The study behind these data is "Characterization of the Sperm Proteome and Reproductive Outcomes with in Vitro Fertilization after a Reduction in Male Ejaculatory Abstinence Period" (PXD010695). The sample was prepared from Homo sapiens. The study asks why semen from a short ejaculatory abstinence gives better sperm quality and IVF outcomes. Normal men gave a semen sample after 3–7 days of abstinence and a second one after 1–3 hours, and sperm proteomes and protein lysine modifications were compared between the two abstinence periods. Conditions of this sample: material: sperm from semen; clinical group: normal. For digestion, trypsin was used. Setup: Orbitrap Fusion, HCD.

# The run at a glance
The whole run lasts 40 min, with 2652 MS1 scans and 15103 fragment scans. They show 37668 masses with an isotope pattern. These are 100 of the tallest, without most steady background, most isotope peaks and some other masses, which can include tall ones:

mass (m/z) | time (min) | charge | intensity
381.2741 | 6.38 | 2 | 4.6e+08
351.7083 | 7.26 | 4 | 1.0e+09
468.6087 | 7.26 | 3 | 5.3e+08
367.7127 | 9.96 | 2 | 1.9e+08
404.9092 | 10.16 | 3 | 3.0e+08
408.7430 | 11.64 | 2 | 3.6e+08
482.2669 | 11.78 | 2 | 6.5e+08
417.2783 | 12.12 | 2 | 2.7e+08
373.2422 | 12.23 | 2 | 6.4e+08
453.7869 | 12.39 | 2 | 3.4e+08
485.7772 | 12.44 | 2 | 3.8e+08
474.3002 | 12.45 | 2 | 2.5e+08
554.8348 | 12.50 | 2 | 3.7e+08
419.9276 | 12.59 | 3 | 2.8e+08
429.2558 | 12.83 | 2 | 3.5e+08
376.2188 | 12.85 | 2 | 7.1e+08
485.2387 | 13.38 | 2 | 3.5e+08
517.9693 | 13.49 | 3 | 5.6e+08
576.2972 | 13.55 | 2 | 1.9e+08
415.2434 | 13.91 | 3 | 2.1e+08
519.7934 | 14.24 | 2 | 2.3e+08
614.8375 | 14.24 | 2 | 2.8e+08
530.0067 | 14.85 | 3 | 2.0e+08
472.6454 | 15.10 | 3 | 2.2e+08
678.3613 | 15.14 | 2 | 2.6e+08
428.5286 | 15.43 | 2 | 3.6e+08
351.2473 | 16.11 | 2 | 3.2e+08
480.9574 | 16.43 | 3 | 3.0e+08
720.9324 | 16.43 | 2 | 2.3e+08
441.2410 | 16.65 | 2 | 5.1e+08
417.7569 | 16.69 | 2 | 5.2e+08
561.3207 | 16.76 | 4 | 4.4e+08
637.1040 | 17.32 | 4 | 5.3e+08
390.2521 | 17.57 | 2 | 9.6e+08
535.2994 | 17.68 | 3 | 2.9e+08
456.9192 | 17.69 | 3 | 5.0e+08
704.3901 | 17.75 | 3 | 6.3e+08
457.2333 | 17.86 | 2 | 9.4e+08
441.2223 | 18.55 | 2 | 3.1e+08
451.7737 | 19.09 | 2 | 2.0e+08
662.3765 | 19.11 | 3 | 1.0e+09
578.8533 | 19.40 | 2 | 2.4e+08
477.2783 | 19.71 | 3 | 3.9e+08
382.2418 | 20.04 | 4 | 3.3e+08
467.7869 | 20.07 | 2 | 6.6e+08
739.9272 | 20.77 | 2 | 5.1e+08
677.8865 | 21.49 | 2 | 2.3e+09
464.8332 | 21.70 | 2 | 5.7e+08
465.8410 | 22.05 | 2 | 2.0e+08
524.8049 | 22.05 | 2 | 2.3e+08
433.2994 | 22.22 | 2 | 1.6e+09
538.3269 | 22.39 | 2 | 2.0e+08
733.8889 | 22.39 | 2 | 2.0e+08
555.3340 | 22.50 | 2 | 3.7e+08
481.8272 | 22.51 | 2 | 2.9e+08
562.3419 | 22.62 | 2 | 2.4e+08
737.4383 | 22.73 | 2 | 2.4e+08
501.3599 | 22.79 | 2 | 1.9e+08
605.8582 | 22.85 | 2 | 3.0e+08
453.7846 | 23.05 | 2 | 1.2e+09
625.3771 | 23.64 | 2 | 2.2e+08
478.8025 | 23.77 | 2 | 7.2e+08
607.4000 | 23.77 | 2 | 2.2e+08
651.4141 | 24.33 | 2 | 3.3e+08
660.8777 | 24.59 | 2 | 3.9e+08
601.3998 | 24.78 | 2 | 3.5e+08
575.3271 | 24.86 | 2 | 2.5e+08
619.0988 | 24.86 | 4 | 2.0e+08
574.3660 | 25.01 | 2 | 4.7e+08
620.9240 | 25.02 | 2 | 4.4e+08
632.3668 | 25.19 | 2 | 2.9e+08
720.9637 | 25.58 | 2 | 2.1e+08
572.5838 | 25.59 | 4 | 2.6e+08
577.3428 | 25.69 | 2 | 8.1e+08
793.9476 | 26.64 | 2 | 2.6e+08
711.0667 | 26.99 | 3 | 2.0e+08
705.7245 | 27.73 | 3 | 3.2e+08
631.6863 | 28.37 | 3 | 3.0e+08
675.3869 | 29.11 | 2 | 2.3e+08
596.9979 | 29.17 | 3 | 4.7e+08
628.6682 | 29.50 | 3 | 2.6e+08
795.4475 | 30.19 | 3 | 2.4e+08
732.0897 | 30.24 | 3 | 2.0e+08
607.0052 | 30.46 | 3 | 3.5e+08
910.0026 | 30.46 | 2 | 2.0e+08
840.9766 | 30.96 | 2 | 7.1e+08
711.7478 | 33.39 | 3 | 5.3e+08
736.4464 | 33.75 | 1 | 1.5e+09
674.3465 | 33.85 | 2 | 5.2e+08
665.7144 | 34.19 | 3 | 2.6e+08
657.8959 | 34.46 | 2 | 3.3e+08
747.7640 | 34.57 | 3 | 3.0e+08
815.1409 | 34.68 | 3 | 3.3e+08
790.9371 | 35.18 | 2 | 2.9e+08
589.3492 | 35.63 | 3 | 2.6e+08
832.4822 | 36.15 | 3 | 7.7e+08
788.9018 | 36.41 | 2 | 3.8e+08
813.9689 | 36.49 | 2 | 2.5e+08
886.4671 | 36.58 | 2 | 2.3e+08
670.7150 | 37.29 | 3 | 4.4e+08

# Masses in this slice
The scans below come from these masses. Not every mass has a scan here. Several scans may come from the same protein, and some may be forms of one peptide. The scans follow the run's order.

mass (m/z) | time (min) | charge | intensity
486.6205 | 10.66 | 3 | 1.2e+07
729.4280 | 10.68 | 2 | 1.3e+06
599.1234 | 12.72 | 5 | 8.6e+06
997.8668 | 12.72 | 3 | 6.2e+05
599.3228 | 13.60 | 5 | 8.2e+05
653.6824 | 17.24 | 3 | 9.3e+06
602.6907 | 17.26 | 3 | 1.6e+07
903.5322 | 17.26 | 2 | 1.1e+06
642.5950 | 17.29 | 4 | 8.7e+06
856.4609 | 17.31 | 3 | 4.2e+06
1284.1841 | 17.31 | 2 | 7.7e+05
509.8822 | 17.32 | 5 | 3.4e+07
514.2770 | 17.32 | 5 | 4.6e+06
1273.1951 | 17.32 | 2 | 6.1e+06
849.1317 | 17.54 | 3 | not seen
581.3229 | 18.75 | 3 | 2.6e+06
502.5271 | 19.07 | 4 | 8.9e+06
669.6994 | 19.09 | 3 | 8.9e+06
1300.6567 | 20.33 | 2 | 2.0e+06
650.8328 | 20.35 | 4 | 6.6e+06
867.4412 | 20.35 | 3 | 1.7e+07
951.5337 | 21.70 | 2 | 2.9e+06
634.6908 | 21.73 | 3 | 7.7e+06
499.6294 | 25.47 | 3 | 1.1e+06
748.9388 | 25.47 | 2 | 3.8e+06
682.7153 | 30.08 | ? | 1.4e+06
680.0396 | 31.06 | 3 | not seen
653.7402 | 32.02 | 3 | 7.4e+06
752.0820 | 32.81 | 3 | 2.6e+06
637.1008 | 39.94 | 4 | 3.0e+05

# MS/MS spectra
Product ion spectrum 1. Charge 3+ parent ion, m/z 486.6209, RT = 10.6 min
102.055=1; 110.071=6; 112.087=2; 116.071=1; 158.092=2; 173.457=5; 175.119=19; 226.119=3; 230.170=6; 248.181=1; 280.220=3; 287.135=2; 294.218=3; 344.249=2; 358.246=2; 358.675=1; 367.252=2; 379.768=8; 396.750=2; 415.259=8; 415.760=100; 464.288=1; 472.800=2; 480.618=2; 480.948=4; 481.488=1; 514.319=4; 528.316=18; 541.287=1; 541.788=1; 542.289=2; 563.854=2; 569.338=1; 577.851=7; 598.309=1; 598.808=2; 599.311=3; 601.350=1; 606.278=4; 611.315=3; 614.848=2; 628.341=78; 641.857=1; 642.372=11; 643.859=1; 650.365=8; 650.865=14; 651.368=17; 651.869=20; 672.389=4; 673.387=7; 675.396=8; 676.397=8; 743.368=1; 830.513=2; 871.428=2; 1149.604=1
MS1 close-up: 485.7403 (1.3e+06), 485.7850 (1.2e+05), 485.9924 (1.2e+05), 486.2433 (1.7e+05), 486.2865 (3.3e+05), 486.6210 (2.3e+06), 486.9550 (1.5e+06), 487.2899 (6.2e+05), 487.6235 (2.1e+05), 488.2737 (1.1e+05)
Annotation: 175.119 = y1 +R; 628.341 = y5; 743.368 = y6 +D; 871.428 = y7 +Q; 294.218 = b1(2+) +[+229.1629]-K[+229.1629]; 358.246 = b2(2+) +Q; 830.513 = b3 +D; 415.760 = b3(2+); 464.288 = b4(2+) +P; 528.316 = b5(2+) +Q; 577.851 = b6(2+) +V; 642.372 = b7(2+) +E; 158.092 = y1-NH3; 287.135 = y2-NH3; 611.315 = y5-NH3; 569.338 = b6-NH3(2+); 480.618 = p-H2O(3+); 480.948 = p-NH3(3+); 226.119 = int(PQ); 102.055 = Imm-E; 112.087 = Imm-R-NH3; 230.170 = tag ion
Candidate: [+229.1629]-K[+229.1629]QDPQVER
Posterior probability: 99%

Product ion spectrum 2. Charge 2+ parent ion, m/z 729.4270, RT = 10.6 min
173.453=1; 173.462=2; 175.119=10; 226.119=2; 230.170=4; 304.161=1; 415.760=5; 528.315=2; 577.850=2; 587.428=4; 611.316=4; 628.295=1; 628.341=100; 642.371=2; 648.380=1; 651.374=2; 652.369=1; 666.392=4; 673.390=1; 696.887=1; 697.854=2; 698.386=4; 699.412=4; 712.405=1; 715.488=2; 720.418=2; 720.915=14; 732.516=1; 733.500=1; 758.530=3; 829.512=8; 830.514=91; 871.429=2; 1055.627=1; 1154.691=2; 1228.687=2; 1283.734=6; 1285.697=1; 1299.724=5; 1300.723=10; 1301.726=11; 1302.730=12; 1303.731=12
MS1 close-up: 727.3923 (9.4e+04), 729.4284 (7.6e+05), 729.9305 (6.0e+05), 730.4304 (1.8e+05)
Same neutral mass as scan 1, in a different charge state and at about the same time. Recurring here: scan 1's b3, b5(2+), b6(2+), b7(2+), y1, y5 and y7.
Annotation: 175.119 = y1 +R; 304.161 = y2 +E; 628.341 = y5 +PQV; 871.429 = y7 +QD; 587.428 = b1 +[+229.1629]-K[+229.1629]; 715.488 = b2 +Q; 830.514 = b3 +D; 1055.627 = b5 +PQ; 528.315 = b5(2+); 1154.691 = b6 +V; 577.850 = b6(2+); 1283.734 = b7 +E; 642.371 = b7(2+); 611.316 = y5-NH3; 720.418 = p-H2O(2+); 720.915 = p-NH3(2+); 226.119 = int(PQ); 230.170 = tag ion
Candidate: [+229.1629]-K[+229.1629]QDPQVER
Posterior probability: 99%

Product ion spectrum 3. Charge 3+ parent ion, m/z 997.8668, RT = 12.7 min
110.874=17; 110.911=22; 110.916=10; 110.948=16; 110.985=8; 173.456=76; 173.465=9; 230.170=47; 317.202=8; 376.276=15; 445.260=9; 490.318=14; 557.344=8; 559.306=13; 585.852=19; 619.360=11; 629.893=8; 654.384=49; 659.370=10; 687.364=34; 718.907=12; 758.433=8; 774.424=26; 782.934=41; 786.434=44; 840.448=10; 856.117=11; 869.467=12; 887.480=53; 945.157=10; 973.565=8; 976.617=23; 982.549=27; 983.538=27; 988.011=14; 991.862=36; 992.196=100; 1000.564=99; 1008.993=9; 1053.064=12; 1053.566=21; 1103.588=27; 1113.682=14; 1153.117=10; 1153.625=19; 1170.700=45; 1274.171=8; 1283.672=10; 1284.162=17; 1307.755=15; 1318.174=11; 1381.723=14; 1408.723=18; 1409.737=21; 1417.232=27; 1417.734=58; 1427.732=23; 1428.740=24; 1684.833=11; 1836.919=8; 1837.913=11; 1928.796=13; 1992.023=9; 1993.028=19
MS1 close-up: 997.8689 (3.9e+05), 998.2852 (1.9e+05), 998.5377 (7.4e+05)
Annotation: 376.276 = y1 +K[+229.1629]; 490.318 = y2 +N; 619.360 = y3 +E; 976.617 = y4 +K[+229.1629]; 1113.682 = y5 +H; 557.344 = y5(2+); 1170.700 = y6 +G; 585.852 = y6(2+); 1307.755 = y7 +H; 654.384 = y7(2+); 718.907 = y8(2+) +E; 782.934 = y9(2+) +Q; 840.448 = y10(2+) +D; 1992.023 = y13 +PSQ; 1053.064 = y14(2+) +I; 1103.588 = y15(2+) +T; 1153.117 = y16(2+) +V; 1274.171 = y18(2+) +NQ; 317.202 = b1 +[+229.1629]-S; 445.260 = b2 +Q; 559.306 = b3 +N; 687.364 = b4 +Q; 786.434 = b5 +V; 887.480 = b6 +T; 1000.564 = b7 +I; 1427.732 = b11; 1684.833 = b13 +QE; 774.424 = y9-NH3(2+); 988.011 = y13-NH3(2+); 869.467 = b6-H2O; 982.549 = b7-H2O; 983.538 = b7-NH3; 1409.737 = b11-H2O; 659.370 = a4; 758.433 = a5; 991.862 = p-H2O(3+); 992.196 = p-NH3(3+); 230.170 = tag ion; 1053.566 = y14(2+) M+1; 1153.625 = y16(2+) M+1; 1428.740 = b11 M+1; 1993.028 = y13 M+1
Candidate: [+229.1629]-SQNQVTIPSQDQEHGHK[+229.1629]ENK[+229.1629]
Posterior probability: 99%

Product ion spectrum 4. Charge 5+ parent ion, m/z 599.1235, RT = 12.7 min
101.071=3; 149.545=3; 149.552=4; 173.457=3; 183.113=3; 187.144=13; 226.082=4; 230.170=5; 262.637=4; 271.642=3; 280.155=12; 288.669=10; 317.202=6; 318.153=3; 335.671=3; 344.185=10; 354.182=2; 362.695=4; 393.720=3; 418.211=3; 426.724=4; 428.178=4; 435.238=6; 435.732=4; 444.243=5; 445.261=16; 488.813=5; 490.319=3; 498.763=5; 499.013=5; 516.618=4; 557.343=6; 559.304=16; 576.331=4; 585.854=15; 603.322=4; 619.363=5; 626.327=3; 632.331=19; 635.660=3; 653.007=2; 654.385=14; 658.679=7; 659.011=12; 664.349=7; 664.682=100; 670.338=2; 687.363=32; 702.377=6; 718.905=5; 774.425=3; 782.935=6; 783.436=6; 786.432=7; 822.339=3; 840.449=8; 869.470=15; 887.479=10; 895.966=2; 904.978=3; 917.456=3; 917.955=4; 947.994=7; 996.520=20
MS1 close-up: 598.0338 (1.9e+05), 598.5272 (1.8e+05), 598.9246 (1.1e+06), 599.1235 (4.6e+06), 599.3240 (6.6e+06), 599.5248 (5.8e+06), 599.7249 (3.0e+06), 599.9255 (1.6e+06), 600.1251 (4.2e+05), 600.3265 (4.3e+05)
The same neutral mass as scan 3, in a different charge state and at about the same time. Recurring here: scan 3's y2, y3, y5(2+), y6(2+), y7(2+), y8(2+), y9(2+) and y10(2+).
Annotation: 490.319 = y2 +NK[+229.1629]; 619.363 = y3 +E; 488.813 = y4(2+) +K[+229.1629]; 557.343 = y5(2+) +H; 585.854 = y6(2+) +G; 654.385 = y7(2+) +H; 718.905 = y8(2+) +E; 782.935 = y9(2+) +Q; 840.449 = y10(2+) +D; 603.322 = y11(3+) +Q; 947.994 = y12(2+) +S; 632.331 = y12(3+); 996.520 = y13(2+) +P; 664.682 = y13(3+); 702.377 = y14(3+) +I; 317.202 = b1 +[+229.1629]-S; 445.261 = b2 +Q; 559.304 = b3 +N; 687.363 = b4 +Q; 786.432 = b5 +V; 887.479 = b6 +T; 774.425 = y9-NH3(2+); 895.966 = y11-NH3(2+); 670.338 = b4-NH3; 869.470 = b6-H2O; 428.178 = int(PSQD); 101.071 = Imm-Q; 230.170 = tag ion; 783.436 = y9(2+) M+1
Candidate: [+229.1629]-SQNQVTIPSQDQEHGHK[+229.1629]ENK[+229.1629]
Posterior probability: 99%

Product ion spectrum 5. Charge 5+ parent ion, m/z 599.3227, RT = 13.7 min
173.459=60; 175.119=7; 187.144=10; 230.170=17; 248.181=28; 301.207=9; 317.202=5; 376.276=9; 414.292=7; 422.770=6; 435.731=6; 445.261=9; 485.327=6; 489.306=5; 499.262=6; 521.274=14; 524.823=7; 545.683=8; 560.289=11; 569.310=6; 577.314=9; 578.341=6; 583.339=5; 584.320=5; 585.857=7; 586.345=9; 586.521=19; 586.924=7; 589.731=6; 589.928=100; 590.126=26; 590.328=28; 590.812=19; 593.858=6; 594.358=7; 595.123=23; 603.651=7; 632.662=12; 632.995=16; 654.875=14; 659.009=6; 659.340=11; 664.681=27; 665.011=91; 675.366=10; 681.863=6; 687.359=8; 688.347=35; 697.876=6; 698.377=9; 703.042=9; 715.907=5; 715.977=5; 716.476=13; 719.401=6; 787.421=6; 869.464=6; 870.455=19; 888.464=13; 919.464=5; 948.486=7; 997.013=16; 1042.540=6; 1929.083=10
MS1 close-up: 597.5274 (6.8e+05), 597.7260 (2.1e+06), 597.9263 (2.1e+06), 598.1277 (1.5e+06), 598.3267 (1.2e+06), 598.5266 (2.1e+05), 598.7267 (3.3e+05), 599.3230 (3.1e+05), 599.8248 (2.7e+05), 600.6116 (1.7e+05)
Against scan 4, the neutral mass is about 1.00 Da heavier. The peaks in common include that scan's b1, b2, y6(2+) and y13(3+). Moved by the same mass: scan 4's b3 to 560.289, b4 to 688.347, b5 to 787.421, b6 to 888.464.
Annotation: 376.276 = y1 +K[+229.1629]; 585.857 = y6(2+); 664.681 = y13(3+); 317.202 = b1 +[+229.1629]-S; 445.261 = b2 +Q; 560.289 = b3 +N[+0.9840]; 688.347 = b4 +Q; 787.421 = b5 +V; 888.464 = b6 +T; 870.455 = b6-H2O; 230.170 = tag ion
Candidate: [+229.1629]-SQN[+0.9840]QVTIPSQDQEHGHK[+229.1629]ENK[+229.1629]
Posterior probability: 60%
Lower-ranked matches: [+229.1629]-SQNQVTIPSQDQEHGHK[+229.1629]EN[+0.9840]K[+229.1629], 25%; other, 15%

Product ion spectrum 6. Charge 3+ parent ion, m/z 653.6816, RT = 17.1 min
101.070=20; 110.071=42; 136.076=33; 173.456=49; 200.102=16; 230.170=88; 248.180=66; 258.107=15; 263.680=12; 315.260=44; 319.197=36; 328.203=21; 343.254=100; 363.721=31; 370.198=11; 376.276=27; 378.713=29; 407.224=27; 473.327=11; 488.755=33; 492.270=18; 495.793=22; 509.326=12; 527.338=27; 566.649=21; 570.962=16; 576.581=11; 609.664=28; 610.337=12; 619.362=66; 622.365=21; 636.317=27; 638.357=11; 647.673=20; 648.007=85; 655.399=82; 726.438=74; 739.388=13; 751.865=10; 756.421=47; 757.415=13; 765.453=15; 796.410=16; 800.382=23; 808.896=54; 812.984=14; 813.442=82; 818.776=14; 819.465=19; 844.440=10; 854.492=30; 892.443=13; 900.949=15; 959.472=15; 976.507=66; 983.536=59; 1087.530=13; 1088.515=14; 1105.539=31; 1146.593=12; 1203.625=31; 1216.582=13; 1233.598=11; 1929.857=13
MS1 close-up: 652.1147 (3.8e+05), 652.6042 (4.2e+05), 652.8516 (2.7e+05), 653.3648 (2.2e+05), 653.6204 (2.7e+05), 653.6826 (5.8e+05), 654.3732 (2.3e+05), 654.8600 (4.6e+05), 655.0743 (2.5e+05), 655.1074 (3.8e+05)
Annotation: 619.362 = y3 +K[+229.1629]EN; 756.421 = y4 +H; 378.713 = y4(2+); 813.442 = y5 +G; 407.224 = y5(2+); 976.507 = y6 +Y; 488.755 = y6(2+); 1105.539 = y7 +E; 1233.598 = y8 +Q; 808.896 = y12(2+); 343.254 = b1 +[+229.1629]-I; 527.338 = b3 +PS; 655.399 = b4 +Q; 726.438 = b5 +A; 854.492 = b6 +Q; 983.536 = b7 +E; 1146.593 = b8 +Y; 1203.625 = b9 +G; 739.388 = y4-NH3; 370.198 = y4-NH3(2+); 796.410 = y5-NH3; 959.472 = y6-NH3; 1087.530 = y7-H2O; 1088.515 = y7-NH3; 1216.582 = y8-NH3; 800.382 = y12-NH3(2+); 509.326 = b3-H2O; 315.260 = a1; 647.673 = p-H2O(3+); 648.007 = p-NH3(3+); 200.102 = int(QA); 258.107 = int(QE); 101.070 = Imm-Q; 110.071 = Imm-H; 136.076 = Imm-Y; 230.170 = tag ion
Candidate: [+229.1629]-IPSQAQEYGHK[+229.1629]EN
Posterior probability: 99%

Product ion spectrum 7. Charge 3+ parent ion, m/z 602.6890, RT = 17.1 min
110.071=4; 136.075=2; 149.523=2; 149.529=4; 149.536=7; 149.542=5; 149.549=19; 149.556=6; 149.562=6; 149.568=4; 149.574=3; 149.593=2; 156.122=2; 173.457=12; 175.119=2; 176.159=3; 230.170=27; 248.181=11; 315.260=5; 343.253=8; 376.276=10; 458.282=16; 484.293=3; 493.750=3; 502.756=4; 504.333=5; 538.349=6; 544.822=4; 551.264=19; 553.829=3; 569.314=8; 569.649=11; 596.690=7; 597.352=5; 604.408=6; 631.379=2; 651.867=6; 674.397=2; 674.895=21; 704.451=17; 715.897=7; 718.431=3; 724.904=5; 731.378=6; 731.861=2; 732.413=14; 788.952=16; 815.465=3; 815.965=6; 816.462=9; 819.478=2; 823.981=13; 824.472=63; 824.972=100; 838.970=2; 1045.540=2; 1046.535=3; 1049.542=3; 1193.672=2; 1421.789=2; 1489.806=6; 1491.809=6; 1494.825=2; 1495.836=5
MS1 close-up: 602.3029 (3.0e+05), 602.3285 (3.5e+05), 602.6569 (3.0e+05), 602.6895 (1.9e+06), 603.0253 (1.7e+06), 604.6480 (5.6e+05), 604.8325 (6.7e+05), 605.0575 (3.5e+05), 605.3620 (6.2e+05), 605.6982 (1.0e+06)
Annotation: 376.276 = y1 +K[+229.1629]; 504.333 = y2 +Q; 718.431 = y4 +DV; 538.349 = y5(2+) +K[+229.1629]; 631.379 = y7(2+) +GE; 674.895 = y8(2+) +S; 732.413 = y9(2+) +N[+0.9840]; 343.253 = b1 +[+229.1629]-L; 458.282 = b2 +N[+0.9840]; 731.378 = b5 +SGE; 544.822 = b6(2+) +K[+229.1629]; 651.867 = b8(2+) +DV; 715.897 = b9(2+) +Q; 315.260 = a1; 596.690 = p-H2O(3+); 230.170 = tag ion
Candidate: [+229.1629]-LN[+0.9840]SGEK[+229.1629]DVQK[+229.1629]
Posterior probability: 99%

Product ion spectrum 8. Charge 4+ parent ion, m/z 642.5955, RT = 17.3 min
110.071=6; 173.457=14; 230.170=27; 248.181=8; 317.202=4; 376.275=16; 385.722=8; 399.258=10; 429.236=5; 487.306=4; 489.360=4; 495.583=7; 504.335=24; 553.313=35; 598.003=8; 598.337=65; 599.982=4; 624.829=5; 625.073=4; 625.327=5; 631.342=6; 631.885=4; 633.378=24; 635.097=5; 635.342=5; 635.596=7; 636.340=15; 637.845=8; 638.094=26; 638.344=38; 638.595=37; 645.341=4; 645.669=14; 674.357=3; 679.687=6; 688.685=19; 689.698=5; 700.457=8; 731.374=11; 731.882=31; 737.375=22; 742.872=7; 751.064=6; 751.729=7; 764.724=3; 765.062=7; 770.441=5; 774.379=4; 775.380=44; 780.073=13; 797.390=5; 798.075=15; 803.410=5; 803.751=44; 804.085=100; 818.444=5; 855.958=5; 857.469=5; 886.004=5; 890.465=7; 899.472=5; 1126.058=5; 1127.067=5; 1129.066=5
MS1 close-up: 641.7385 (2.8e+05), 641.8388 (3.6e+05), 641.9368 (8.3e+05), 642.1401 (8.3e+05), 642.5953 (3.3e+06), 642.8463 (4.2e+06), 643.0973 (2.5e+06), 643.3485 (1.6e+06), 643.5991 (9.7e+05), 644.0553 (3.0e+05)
Annotation: 376.275 = y1 +K[+229.1629]; 504.335 = y2 +Q; 633.378 = y3 +E; 770.441 = y4 +H; 385.722 = y4(2+); 857.469 = y5 +S; 429.236 = y5(2+); 598.337 = y11(3+); 751.064 = y16(3+); 317.202 = b1 +[+229.1629]-S; 775.380 = b6; 742.872 = b10(2+); 855.958 = b12(2+) +LL; 899.472 = b13(2+) +S; 645.669 = b14(3+) +H; 688.685 = b15(3+) +E; 731.374 = b16(3+) +Q; 487.306 = y2-NH3; 890.465 = b13-H2O(2+); 638.094 = p-H2O(4+); 638.344 = p-NH3(4+); 110.071 = Imm-H; 230.170 = tag ion; 638.595 = p-NH3(4+) M+1
Candidate: [+229.1629]-SGQSADSK[+229.1629]QDLLSHEQK[+229.1629] and a sodium ion in place of a proton (+21.982 Da), position not fixed by the fragments
Posterior probability: 90%

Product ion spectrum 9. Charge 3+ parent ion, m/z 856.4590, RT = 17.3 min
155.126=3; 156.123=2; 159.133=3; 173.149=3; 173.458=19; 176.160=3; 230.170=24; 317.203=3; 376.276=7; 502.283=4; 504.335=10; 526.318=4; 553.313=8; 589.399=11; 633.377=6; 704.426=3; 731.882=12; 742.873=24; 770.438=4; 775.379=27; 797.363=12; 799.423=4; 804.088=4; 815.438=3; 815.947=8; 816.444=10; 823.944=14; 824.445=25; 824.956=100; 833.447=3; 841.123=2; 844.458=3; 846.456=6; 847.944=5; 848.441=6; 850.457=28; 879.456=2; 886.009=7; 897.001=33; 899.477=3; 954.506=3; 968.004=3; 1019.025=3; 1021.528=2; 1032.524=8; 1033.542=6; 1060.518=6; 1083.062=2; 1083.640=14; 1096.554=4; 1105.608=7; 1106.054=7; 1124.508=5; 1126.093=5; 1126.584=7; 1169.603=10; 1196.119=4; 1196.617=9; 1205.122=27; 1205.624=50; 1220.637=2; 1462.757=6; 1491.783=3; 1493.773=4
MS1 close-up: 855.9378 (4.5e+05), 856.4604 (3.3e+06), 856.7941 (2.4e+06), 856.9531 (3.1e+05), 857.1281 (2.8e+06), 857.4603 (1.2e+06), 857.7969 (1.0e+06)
The same neutral mass and time as scan 8, whose b6, b10(2+), b13(2+), y2, y3 and y4 recur. So it is probably the same peptide, although on its own this scan gives no match.
Annotation: no assignments
Candidate: not identified

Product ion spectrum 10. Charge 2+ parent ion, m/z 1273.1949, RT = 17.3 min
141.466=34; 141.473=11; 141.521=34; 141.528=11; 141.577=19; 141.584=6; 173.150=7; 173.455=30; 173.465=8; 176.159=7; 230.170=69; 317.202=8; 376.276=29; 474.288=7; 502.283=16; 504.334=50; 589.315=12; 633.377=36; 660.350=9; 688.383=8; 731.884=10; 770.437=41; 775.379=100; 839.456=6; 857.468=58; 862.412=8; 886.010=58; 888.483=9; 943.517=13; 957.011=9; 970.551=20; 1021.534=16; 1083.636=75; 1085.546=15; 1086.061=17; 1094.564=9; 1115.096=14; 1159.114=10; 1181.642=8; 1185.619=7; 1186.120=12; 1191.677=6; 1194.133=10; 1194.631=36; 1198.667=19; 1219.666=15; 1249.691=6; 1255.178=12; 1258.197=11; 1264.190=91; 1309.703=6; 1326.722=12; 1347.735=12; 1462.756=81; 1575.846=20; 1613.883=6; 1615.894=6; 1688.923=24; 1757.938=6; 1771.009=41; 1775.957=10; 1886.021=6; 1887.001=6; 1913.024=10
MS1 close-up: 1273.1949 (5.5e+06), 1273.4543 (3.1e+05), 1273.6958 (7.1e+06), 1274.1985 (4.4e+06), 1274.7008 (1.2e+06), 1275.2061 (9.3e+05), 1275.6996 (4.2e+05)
Against scan 8, the neutral mass is about 21.98 Da lighter. The peaks in common include that scan's b1, b6, y1, y2, y3, y4 and y5. Moved by the same mass, divided by the ion's charge: that scan's b10(2+) to 731.884, b13(2+) to 888.483.
Annotation: 376.276 = y1 +K[+229.1629]; 504.334 = y2 +Q; 633.377 = y3 +E; 770.437 = y4 +H; 857.468 = y5 +S; 970.551 = y6 +L; 1083.636 = y7 +L; 1198.667 = y8 +D; 1326.722 = y9 +Q; 1771.009 = y11 +SK[+229.1629]; 886.010 = y11(2+); 943.517 = y12(2+) +D; 1115.096 = y16(2+); 317.202 = b1 +[+229.1629]-S; 502.283 = b3 +GQ; 589.315 = b4 +S; 660.350 = b5 +A; 775.379 = b6 +D; 862.412 = b7 +S; 1219.666 = b8 +K[+229.1629]; 1347.735 = b9 +Q; 1462.756 = b10 +D; 731.884 = b10(2+); 1575.846 = b11 +L; 1688.923 = b12 +L; 1775.957 = b13 +S; 888.483 = b13(2+); 1913.024 = b14 +H; 957.011 = b14(2+); 1021.534 = b15(2+) +E; 839.456 = y5-H2O; 1181.642 = y8-NH3; 1309.703 = y9-NH3; 1757.938 = b13-H2O; 474.288 = a3; 1191.677 = a8; 1264.190 = p-H2O(2+); 688.383 = int(DSK[+229.1629]Q); 230.170 = tag ion
Candidate: [+229.1629]-SGQSADSK[+229.1629]QDLLSHEQK[+229.1629]
Posterior probability: 99%

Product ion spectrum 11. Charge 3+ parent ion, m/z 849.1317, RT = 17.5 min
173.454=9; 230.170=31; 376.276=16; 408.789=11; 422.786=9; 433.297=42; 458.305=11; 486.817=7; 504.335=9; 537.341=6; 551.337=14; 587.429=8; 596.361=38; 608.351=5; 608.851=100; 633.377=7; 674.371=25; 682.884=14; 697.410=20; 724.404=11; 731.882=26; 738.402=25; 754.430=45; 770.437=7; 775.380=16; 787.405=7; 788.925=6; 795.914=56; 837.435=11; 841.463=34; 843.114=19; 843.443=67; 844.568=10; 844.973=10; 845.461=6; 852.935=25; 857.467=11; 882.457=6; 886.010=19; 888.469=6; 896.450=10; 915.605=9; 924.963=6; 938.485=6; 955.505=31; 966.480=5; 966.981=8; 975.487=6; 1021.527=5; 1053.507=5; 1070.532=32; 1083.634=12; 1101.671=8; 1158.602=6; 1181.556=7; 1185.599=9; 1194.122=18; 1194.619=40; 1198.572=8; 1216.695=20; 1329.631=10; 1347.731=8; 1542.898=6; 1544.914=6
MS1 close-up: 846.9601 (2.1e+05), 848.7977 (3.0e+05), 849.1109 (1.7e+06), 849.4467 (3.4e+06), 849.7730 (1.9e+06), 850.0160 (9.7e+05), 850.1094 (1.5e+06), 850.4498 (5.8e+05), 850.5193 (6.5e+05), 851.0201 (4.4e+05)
Same neutral mass as scan 10, in a different charge state and at about the same time. Shared peaks include that scan's b15(2+), y1, y2, y3, y4, y5, y7 and y11(2+).
Annotation: 376.276 = y1 +K[+229.1629]; 504.335 = y2 +Q; 633.377 = y3 +E; 770.437 = y4 +H; 857.467 = y5 +S; 1083.634 = y7 +LL; 886.010 = y11(2+); 775.380 = b6; 1347.731 = b9 +SK[+229.1629]Q; 674.371 = b9(2+); 731.882 = b10(2+) +D; 844.973 = b12(2+) +LL; 1021.527 = b15(2+) +SHE; 230.170 = tag ion
Candidate: [+229.1629]-SGQSADSK[+229.1629]QDLLSHEQK[+229.1629]
Posterior probability: 99%

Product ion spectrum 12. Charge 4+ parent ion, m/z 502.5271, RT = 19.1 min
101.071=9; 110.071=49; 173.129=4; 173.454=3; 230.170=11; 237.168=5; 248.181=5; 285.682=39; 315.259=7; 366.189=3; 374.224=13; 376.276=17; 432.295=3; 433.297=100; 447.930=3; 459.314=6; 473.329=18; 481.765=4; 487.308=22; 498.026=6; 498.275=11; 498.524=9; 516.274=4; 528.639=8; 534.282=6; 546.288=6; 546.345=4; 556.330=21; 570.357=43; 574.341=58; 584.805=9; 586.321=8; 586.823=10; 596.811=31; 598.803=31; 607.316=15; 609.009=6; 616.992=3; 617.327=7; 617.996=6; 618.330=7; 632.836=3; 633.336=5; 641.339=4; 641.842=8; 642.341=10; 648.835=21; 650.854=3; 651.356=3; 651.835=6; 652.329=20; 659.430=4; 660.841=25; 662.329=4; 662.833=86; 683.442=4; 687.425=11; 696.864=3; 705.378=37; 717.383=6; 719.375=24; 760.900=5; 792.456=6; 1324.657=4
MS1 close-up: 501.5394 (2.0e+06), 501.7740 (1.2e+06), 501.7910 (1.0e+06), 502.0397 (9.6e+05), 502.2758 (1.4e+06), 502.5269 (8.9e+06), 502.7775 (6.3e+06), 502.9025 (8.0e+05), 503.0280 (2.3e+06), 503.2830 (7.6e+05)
Annotation: 376.276 = y1 +K[+229.1629]; 433.297 = y2 +G; 570.357 = y3 +H; 285.682 = y3(2+); 683.442 = y4 +I; 546.288 = y7(2+) +E[+21.9819]EQ; 596.811 = y8(2+) +T; 660.841 = y9(2+) +Q; 717.383 = y10(2+) +I; 760.900 = y11(2+) +S; 374.224 = b2 +[+229.1629]-GS; 487.308 = b3 +I; 574.341 = b4 +S; 687.425 = b5 +I; 1324.657 = b10; 651.835 = y9-H2O(2+); 652.329 = y9-NH3(2+); 556.330 = b4-H2O; 459.314 = a3; 546.345 = a4; 659.430 = a5; 498.026 = p-H2O(4+); 498.275 = p-NH3(4+); 101.071 = Imm-Q; 110.071 = Imm-H; 230.170 = tag ion; 498.524 = p-NH3(4+) M+1
Candidate: [+229.1629]-GSISIQTEEQIHGK[+229.1629] with a sodium ion in place of a proton (+21.982 Da) (unlocalised)
Posterior probability: 90%

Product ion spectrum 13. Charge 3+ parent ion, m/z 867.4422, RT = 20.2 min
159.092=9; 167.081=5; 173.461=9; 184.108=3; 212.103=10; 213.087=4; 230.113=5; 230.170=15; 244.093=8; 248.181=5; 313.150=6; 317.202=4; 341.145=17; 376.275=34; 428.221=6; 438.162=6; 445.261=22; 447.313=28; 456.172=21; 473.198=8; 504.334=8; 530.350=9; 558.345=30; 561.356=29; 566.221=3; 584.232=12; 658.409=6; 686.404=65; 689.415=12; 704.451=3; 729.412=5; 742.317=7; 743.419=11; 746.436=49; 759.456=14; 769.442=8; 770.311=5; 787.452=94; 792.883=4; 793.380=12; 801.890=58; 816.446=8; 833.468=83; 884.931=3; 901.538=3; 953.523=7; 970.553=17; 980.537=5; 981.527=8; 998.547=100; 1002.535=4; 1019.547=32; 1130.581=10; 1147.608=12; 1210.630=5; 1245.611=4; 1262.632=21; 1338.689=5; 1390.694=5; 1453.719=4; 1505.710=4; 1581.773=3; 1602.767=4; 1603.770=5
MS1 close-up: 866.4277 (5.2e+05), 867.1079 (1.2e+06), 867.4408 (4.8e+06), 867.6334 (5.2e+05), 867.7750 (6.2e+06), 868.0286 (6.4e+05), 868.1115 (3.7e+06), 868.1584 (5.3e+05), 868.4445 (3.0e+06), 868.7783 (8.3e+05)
Annotation: 376.275 = y1 +K[+229.1629]; 447.313 = y2 +A; 561.356 = y3 +N; 689.415 = y4 +Q; 746.436 = y5 +G; 833.468 = y6 +S; 1019.547 = y7 +W; 1147.608 = y8 +Q; 1262.632 = y9 +D; 1390.694 = y10 +Q; 1505.710 = y11 +N[+0.9840]; 1602.767 = y12 +P; 801.890 = y12(2+); 317.202 = b1 +[+229.1629]-S; 445.261 = b2 +Q; 558.345 = b3 +I; 686.404 = b4 +Q; 787.452 = b5 +T; 998.547 = b7 +PN; 1210.630 = b9 +PN[+0.9840]; 1338.689 = b10 +Q; 1453.719 = b11 +D; 1581.773 = b12 +Q; 729.412 = y5-NH3; 816.446 = y6-NH3; 1130.581 = y8-NH3; 1245.611 = y9-NH3; 792.883 = y12-H2O(2+); 793.380 = y12-NH3(2+); 769.442 = b5-H2O; 980.537 = b7-H2O; 981.527 = b7-NH3; 530.350 = a3; 658.409 = a4; 759.456 = a5; 970.553 = a7; 184.108 = int(PN-CO); 212.103 = int(PN); 213.087 = int(PN[+0.9840]); 230.113 = int(QT); 244.093 = int(N[+0.9840]Q); 313.150 = int(TPN); 341.145 = int(PN[+0.9840]Q); 456.172 = int(PN[+0.9840]QD); 584.232 = int(PN[+0.9840]QDQ); 770.311 = int(PN[+0.9840]QDQW); 159.092 = Imm-W; 230.170 = tag ion; 1603.770 = y12 M+1
Candidate: [+229.1629]-SQIQTPNPN[+0.9840]QDQWSGQNAK[+229.1629]
Posterior probability: 98%

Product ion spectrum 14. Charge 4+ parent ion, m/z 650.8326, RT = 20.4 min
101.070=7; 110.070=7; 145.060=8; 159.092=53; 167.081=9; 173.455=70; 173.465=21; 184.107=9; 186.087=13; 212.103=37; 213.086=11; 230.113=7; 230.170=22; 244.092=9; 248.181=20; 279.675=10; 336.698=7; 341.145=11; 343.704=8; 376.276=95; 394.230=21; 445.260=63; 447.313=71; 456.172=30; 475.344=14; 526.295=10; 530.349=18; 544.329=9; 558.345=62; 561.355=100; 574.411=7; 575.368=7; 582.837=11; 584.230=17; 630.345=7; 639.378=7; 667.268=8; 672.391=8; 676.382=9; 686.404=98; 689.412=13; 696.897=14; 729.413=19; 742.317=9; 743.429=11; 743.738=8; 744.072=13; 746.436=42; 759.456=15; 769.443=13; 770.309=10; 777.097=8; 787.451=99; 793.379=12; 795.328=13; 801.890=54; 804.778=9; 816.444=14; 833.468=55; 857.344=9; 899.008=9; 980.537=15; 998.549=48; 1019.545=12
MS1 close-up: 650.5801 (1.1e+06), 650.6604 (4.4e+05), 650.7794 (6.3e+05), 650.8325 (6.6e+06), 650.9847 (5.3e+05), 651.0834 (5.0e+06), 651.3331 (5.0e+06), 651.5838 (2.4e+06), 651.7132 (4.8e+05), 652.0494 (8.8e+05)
The same neutral mass as scan 13, in a different charge state and at about the same time. Shared peaks include that scan's y1, y2, y3, y4, y5, y6, y7 and y12(2+).
Annotation: 376.276 = y1 +K[+229.1629]; 447.313 = y2 +A; 561.355 = y3 +N; 689.412 = y4 +Q; 746.436 = y5 +G; 833.468 = y6 +S; 1019.545 = y7 +W; 801.890 = y12(2+); 445.260 = b2 +[+229.1629]-SQ; 558.345 = b3 +I; 686.404 = b4 +Q; 787.451 = b5 +T; 998.549 = b7 +PN; 544.329 = y3-NH3; 672.391 = y4-NH3; 336.698 = y4-NH3(2+); 729.413 = y5-NH3; 816.444 = y6-NH3; 793.379 = y12-NH3(2+); 769.443 = b5-H2O; 980.537 = b7-H2O; 530.349 = a3; 759.456 = a5; 145.060 = int(SG); 184.107 = int(PN-CO); 186.087 = int(GQ); 212.103 = int(PN); 213.086 = int(PN[+0.9840]); 230.113 = int(QT); 244.092 = int(N[+0.9840]Q); 341.145 = int(PN[+0.9840]Q); 456.172 = int(PN[+0.9840]QD); 584.230 = int(PN[+0.9840]QDQ); 667.268 = int(PNPN[+0.9840]QD); 770.309 = int(PN[+0.9840]QDQW); 101.070 = Imm-Q; 159.092 = Imm-W; 230.170 = tag ion
Candidate: [+229.1629]-SQIQTPNPN[+0.9840]QDQWSGQNAK[+229.1629]
Posterior probability: 75%
Lower-ranked matches: [+229.1629]-SQIQTPNPNQ[+0.9840]DQWSGQNAK[+229.1629], 10%; [+229.1629]-SQIQTPNPNQDQ[+0.9840]WSGQNAK[+229.1629], 5%

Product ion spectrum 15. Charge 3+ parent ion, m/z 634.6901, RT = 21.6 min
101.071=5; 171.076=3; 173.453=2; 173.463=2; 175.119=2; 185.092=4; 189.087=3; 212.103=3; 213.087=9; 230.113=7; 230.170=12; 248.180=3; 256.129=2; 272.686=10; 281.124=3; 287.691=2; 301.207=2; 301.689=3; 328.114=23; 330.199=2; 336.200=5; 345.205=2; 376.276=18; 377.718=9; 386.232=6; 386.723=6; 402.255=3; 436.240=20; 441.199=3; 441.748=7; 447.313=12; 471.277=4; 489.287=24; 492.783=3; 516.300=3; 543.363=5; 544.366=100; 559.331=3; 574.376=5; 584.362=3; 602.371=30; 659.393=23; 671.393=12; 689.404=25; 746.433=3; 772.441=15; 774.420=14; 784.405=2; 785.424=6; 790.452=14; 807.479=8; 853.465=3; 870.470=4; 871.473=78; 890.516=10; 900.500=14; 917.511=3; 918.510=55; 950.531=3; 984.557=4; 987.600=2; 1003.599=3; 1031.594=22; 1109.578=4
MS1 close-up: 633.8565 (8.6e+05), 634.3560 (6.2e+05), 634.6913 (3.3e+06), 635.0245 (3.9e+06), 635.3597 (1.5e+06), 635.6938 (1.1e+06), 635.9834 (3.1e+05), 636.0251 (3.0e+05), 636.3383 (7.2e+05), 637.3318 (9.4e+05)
Annotation: 376.276 = y1 +K[+229.1629]; 447.313 = y2 +A; 544.366 = y3 +P; 272.686 = y3(2+); 659.393 = y4 +D; 330.199 = y4(2+); 774.420 = y5 +D; 871.473 = y6 +P; 436.240 = y6(2+); 984.557 = y7 +L; 492.783 = y7(2+); 301.207 = b1 +[+229.1629]-A; 402.255 = b2 +T; 489.287 = b3 +S; 602.371 = b4 +I; 689.404 = b5 +S; 790.452 = b6 +T; 918.510 = b7 +Q; 1031.594 = b8 +L; 853.465 = y6-H2O; 471.277 = b3-H2O; 584.362 = b4-H2O; 671.393 = b5-H2O; 772.441 = b6-H2O; 900.500 = b7-H2O; 574.376 = a4; 890.516 = a7; 1003.599 = a8; 171.076 = int(TS-H2O); 185.092 = int(PD-CO); 189.087 = int(TS); 212.103 = int(TQ-H2O); 213.087 = int(PD); 230.113 = int(TQ); 328.114 = int(PDD); 441.199 = int(LPDD); 101.071 = Imm-Q; 230.170 = tag ion
Candidate: [+229.1629]-ATSISTQLPDDPAK[+229.1629]
Posterior probability: 99%

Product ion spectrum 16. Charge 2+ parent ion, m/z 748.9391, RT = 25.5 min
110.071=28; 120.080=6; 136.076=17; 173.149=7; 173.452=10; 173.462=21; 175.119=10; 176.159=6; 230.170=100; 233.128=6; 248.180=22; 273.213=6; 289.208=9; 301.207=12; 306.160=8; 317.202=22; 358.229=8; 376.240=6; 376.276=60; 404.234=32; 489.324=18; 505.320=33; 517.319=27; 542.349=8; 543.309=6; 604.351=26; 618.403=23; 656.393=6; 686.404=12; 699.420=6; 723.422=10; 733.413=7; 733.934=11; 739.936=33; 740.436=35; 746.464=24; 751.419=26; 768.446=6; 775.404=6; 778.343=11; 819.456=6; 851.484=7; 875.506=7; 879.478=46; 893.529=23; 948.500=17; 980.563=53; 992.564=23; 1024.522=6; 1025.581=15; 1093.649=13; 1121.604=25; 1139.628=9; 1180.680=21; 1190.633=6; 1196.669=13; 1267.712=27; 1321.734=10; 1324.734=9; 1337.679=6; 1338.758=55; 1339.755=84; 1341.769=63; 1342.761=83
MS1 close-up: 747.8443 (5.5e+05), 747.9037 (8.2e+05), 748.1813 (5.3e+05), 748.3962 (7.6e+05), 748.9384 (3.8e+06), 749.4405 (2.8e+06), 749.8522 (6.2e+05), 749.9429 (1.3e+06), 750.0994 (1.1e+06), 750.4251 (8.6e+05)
Annotation: 376.276 = y1 +K[+229.1629]; 505.320 = y2 +E; 618.403 = y3 +I; 746.464 = y4 +Q; 893.529 = y5 +F; 980.563 = y6 +S; 1093.649 = y7 +I; 1180.680 = y8 +S; 317.202 = b1 +[+229.1629]-S; 404.234 = b2 +S; 517.319 = b3 +I; 604.351 = b4 +S; 751.419 = b5 +F; 879.478 = b6 +Q; 992.564 = b7 +I; 1121.604 = b8 +E; 733.413 = b5-H2O; 289.208 = a1; 376.240 = a2; 489.324 = a3; 723.422 = a5; 851.484 = a6; 739.936 = p-H2O(2+); 120.080 = Imm-F; 230.170 = tag ion; 740.436 = p-H2O(2+) M+1
Candidate: [+229.1629]-SSISFQIEK[+229.1629]
Posterior probability: 99%

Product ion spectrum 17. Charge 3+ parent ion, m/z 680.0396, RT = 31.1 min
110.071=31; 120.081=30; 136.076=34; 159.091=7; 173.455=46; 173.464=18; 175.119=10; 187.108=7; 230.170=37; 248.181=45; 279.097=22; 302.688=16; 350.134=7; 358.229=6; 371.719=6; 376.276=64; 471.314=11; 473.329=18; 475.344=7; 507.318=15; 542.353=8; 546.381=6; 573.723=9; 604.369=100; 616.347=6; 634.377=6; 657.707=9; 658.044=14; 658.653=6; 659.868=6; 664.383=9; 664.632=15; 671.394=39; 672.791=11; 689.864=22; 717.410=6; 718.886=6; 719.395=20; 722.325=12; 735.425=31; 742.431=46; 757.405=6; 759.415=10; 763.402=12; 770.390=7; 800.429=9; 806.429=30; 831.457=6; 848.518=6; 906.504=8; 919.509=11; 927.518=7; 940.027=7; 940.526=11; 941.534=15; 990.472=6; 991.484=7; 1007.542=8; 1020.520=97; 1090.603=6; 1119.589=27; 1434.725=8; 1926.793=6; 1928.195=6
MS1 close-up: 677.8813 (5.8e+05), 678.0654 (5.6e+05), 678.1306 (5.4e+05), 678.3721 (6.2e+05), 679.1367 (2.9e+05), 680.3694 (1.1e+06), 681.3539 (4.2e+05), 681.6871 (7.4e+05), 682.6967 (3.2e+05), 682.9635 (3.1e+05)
Annotation: 376.276 = y1 +K[+229.1629]; 507.318 = y2 +M; 604.369 = y3 +P; 302.688 = y3(2+); 719.395 = y4 +D; 806.429 = y5 +S; 919.509 = y6 +L; 358.229 = b1 +[+229.1629]-Q; 471.314 = b2 +I; 542.353 = b3 +A; 671.394 = b4 +E; 742.431 = b5 +A; 1020.520 = b7 +YD; 1119.589 = b8 +V; 1434.725 = b11 +LSD; 279.097 = int(YD); 350.134 = int(AYD); 136.076 = Imm-Y; 230.170 = tag ion
Candidate: [+229.1629]-QIAEAYDVLSDPMK[+229.1629]
Posterior probability: 99%

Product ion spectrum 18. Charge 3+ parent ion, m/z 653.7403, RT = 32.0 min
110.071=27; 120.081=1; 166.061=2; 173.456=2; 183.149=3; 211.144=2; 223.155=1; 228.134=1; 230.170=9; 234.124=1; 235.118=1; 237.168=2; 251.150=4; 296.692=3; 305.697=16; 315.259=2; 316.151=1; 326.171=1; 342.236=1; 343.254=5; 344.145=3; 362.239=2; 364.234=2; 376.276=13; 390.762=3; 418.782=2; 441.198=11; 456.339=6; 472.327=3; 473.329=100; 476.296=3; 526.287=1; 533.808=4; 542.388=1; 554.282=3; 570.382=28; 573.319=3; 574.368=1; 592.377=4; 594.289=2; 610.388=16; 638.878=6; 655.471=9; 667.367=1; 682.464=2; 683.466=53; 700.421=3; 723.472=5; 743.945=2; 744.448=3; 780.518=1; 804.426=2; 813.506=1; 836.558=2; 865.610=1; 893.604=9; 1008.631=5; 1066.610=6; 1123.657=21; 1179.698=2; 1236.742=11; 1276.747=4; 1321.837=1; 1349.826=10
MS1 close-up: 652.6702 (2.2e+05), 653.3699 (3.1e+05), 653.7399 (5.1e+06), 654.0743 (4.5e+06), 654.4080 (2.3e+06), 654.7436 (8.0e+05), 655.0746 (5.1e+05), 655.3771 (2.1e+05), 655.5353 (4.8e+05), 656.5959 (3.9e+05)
Annotation: 376.276 = y1 +K[+229.1629]; 473.329 = y2 +P; 237.168 = y2(2+); 610.388 = y3 +H; 305.697 = y3(2+); 723.472 = y4 +I; 362.239 = y4(2+); 836.558 = y5 +I; 418.782 = y5(2+); 476.296 = y6(2+) +D; 1066.610 = y7 +N[+0.9840]; 533.808 = y7(2+); 1179.698 = y8 +I; 1276.747 = y9 +P; 638.878 = y9(2+); 343.254 = b1 +[+229.1629]-L; 456.339 = b2 +L; 570.382 = b3 +N; 683.466 = b4 +I; 780.518 = b5 +P; 893.604 = b6 +I; 1008.631 = b7 +N[+0.9840]; 1123.657 = b8 +D; 1236.742 = b9 +I; 1349.826 = b10 +I; 743.945 = b11(2+) +H; 592.377 = y3-H2O; 315.259 = a1; 542.388 = a3; 655.471 = a4; 865.610 = a6; 1321.837 = a10; 183.149 = int(IP-CO); 211.144 = int(IP); 223.155 = int(IH-CO); 228.134 = int(LN); 235.118 = int(HP); 251.150 = int(IH); 326.171 = int(PIN[+0.9840]); 344.145 = int(IN[+0.9840]D); 364.234 = int(IIH); 441.198 = int(PIN[+0.9840]D); 554.282 = int(PIN[+0.9840]DI); 667.367 = int(PIN[+0.9840]DII); 110.071 = Imm-H; 230.170 = tag ion; 744.448 = b11(2+) M+1
Candidate: [+229.1629]-LLNIPIN[+0.9840]DIIHPK[+229.1629]
Posterior probability: 99%

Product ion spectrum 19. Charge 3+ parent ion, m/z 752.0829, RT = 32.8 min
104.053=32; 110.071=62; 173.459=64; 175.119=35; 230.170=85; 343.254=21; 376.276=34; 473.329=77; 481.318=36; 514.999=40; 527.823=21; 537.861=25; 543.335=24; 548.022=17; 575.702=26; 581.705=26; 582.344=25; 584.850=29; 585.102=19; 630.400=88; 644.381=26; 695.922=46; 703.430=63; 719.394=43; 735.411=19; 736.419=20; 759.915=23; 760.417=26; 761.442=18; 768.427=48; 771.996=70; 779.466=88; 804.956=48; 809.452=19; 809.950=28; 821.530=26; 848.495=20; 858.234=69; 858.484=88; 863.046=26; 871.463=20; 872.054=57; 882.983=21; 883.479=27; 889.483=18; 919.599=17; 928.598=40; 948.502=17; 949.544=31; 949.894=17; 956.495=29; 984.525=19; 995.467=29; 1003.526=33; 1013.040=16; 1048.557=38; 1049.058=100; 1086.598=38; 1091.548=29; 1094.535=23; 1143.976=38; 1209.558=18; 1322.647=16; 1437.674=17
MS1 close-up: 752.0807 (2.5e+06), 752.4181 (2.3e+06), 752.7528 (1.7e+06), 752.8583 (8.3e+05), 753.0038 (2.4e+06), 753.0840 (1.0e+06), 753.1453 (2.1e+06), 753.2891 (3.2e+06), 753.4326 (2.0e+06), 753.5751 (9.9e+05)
Annotation: 175.119 = y1 +R; 736.419 = y6; 1091.548 = y9 +PEE; 768.427 = y11(2+) +K[+229.1629]S; 956.495 = y14(2+) +FND; 343.254 = b1 +[+229.1629]-I; 719.394 = b4 +FND; 582.344 = b6(2+) +K[+229.1629]S; 759.915 = b9(2+) +PEE; 809.452 = b10(2+) +V; 882.983 = b11(2+) +F; 948.502 = b12(2+) +M; 104.053 = Imm-M; 230.170 = tag ion; 760.417 = b9(2+) M+1; 809.950 = b10(2+) M+1; 883.479 = b11(2+) M+1
Candidate: [+229.1629]-IFNDK[+229.1629]SPEEVFMAIR
Posterior probability: 99%

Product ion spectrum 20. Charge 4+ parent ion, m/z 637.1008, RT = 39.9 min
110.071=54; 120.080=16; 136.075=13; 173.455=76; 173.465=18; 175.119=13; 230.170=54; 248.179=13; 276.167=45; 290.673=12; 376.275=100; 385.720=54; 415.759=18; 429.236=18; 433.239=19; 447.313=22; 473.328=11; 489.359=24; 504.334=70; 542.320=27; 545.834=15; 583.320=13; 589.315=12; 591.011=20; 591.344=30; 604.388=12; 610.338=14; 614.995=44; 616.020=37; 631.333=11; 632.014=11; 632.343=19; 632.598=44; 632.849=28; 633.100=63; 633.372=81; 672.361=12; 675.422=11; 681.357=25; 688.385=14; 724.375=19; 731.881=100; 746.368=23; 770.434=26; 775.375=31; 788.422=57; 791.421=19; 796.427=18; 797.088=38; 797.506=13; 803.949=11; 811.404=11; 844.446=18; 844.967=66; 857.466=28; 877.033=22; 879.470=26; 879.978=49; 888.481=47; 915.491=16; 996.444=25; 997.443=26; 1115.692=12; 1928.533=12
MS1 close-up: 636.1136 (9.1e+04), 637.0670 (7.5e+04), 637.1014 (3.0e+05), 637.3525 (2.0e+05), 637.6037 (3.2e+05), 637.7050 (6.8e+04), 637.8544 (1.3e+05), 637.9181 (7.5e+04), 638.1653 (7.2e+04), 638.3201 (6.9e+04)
The same neutral mass as scan 11, at another charge, but 22 min later. Recurring here: that scan's b6, b10(2+), b12(2+), y1, y2, y3, y4 and y5.
Annotation: 376.275 = y1 +K[+229.1629]; 504.334 = y2 +Q; 633.372 = y3 +E; 770.434 = y4 +H; 385.720 = y4(2+); 857.466 = y5 +S; 429.236 = y5(2+); 542.320 = y7(2+) +LL; 591.011 = y11(3+); 589.315 = b4; 775.375 = b6 +AD; 610.338 = b8(2+) +SK[+229.1629]; 731.881 = b10(2+) +QD; 788.422 = b11(2+) +L; 844.967 = b12(2+) +L; 888.481 = b13(2+) +S; 681.357 = b15(3+) +HE; 879.470 = b13-H2O(2+); 632.598 = p-H2O(4+); 632.849 = p-NH3(4+); 688.385 = int(DSK[+229.1629]Q); 110.071 = Imm-H; 230.170 = tag ion; 591.344 = y11(3+) M+1; 633.100 = p-NH3(4+) M+1; 879.978 = b13-H2O(2+) M+1
Candidate: [+229.1629]-SGQSADSK[+229.1629]QDLLSHEQK[+229.1629]
Posterior probability: 99%

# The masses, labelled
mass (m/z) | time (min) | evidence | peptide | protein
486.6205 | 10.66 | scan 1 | [+229.1629]-K[+229.1629]QDPQVER | DNAJB13
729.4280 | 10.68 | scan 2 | [+229.1629]-K[+229.1629]QDPQVER | DNAJB13
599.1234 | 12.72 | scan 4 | [+229.1629]-SQNQVTIPSQDQEHGHK[+229.1629]ENK[+229.1629] | SEMG2
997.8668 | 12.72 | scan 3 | [+229.1629]-SQNQVTIPSQDQEHGHK[+229.1629]ENK[+229.1629] | SEMG2
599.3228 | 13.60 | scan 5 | [+229.1629]-SQN[+0.9840]QVTIPSQDQEHGHK[+229.1629]ENK[+229.1629] (site uncertain) | SEMG2
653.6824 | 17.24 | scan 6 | [+229.1629]-IPSQAQEYGHK[+229.1629]EN | SEMG2
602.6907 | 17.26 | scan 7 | [+229.1629]-LN[+0.9840]SGEK[+229.1629]DVQK[+229.1629] | SEMG2
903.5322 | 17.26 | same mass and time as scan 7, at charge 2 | [+229.1629]-LN[+0.9840]SGEK[+229.1629]DVQK[+229.1629] | SEMG2
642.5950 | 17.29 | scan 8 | [+229.1629]-SGQSADSK[+229.1629]QDLLSHEQK[+229.1629] plus a sodium ion in place of a proton (+21.982 Da), site not determined | SEMG2
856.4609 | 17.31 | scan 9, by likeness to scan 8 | [+229.1629]-SGQSADSK[+229.1629]QDLLSHEQK[+229.1629], carrying a sodium ion in place of a proton (+21.982 Da) at an undetermined site | SEMG2
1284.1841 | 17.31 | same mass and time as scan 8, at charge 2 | [+229.1629]-SGQSADSK[+229.1629]QDLLSHEQK[+229.1629] plus a sodium ion in place of a proton (+21.982 Da), site not determined | SEMG2
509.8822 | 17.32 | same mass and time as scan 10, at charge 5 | [+229.1629]-SGQSADSK[+229.1629]QDLLSHEQK[+229.1629] | SEMG2
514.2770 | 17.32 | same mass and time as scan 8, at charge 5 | [+229.1629]-SGQSADSK[+229.1629]QDLLSHEQK[+229.1629] with a sodium ion in place of a proton (+21.982 Da) (unlocalised) | SEMG2
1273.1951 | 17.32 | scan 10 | [+229.1629]-SGQSADSK[+229.1629]QDLLSHEQK[+229.1629] | SEMG2
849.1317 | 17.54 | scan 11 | [+229.1629]-SGQSADSK[+229.1629]QDLLSHEQK[+229.1629] | SEMG2
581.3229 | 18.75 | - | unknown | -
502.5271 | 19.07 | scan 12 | [+229.1629]-GSISIQTEEQIHGK[+229.1629] plus a sodium ion in place of a proton (+21.982 Da), site not determined | SEMG2
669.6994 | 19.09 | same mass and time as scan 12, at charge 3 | [+229.1629]-GSISIQTEEQIHGK[+229.1629] plus a sodium ion in place of a proton (+21.982 Da), site not determined | SEMG2
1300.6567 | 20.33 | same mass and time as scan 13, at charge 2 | [+229.1629]-SQIQTPNPN[+0.9840]QDQWSGQNAK[+229.1629] | SEMG2
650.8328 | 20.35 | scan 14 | [+229.1629]-SQIQTPNPN[+0.9840]QDQWSGQNAK[+229.1629] (site uncertain) | SEMG2
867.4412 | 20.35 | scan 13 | [+229.1629]-SQIQTPNPN[+0.9840]QDQWSGQNAK[+229.1629] | SEMG2
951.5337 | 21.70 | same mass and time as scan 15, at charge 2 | [+229.1629]-ATSISTQLPDDPAK[+229.1629] | DCTN4
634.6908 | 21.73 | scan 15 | [+229.1629]-ATSISTQLPDDPAK[+229.1629] | DCTN4
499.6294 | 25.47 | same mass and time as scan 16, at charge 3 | [+229.1629]-SSISFQIEK[+229.1629] | SEMG2
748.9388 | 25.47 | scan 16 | [+229.1629]-SSISFQIEK[+229.1629] | SEMG2
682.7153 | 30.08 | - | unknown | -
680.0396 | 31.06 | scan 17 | [+229.1629]-QIAEAYDVLSDPMK[+229.1629] | DNAJB13
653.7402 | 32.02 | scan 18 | [+229.1629]-LLNIPIN[+0.9840]DIIHPK[+229.1629] | DNAJB13
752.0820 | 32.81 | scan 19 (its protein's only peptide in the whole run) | [+229.1629]-IFNDK[+229.1629]SPEEVFMAIR | NF1 (rests on one peptide)
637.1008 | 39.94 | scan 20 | [+229.1629]-SGQSADSK[+229.1629]QDLLSHEQK[+229.1629] | SEMG2

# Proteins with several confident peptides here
- Scans 1, 2, 17 and 18: 3 peptides of DnaJ homolog subfamily B member 13 (DNAJB13, P59910). These scans cover residues 47-60, 135-142 and 256-268 of its 316 residues.
- Scans 3, 4, 5, 6, 7, 8, 10, 11, 12, 13, 14, 16 and 20: 7 peptides of Semenogelin-2 (SEMG2, Q02383). These scans cover residues 372-385, 392-404, 418-427, 446-465, 492-500, 506-524 and 527-543 of its 582 residues.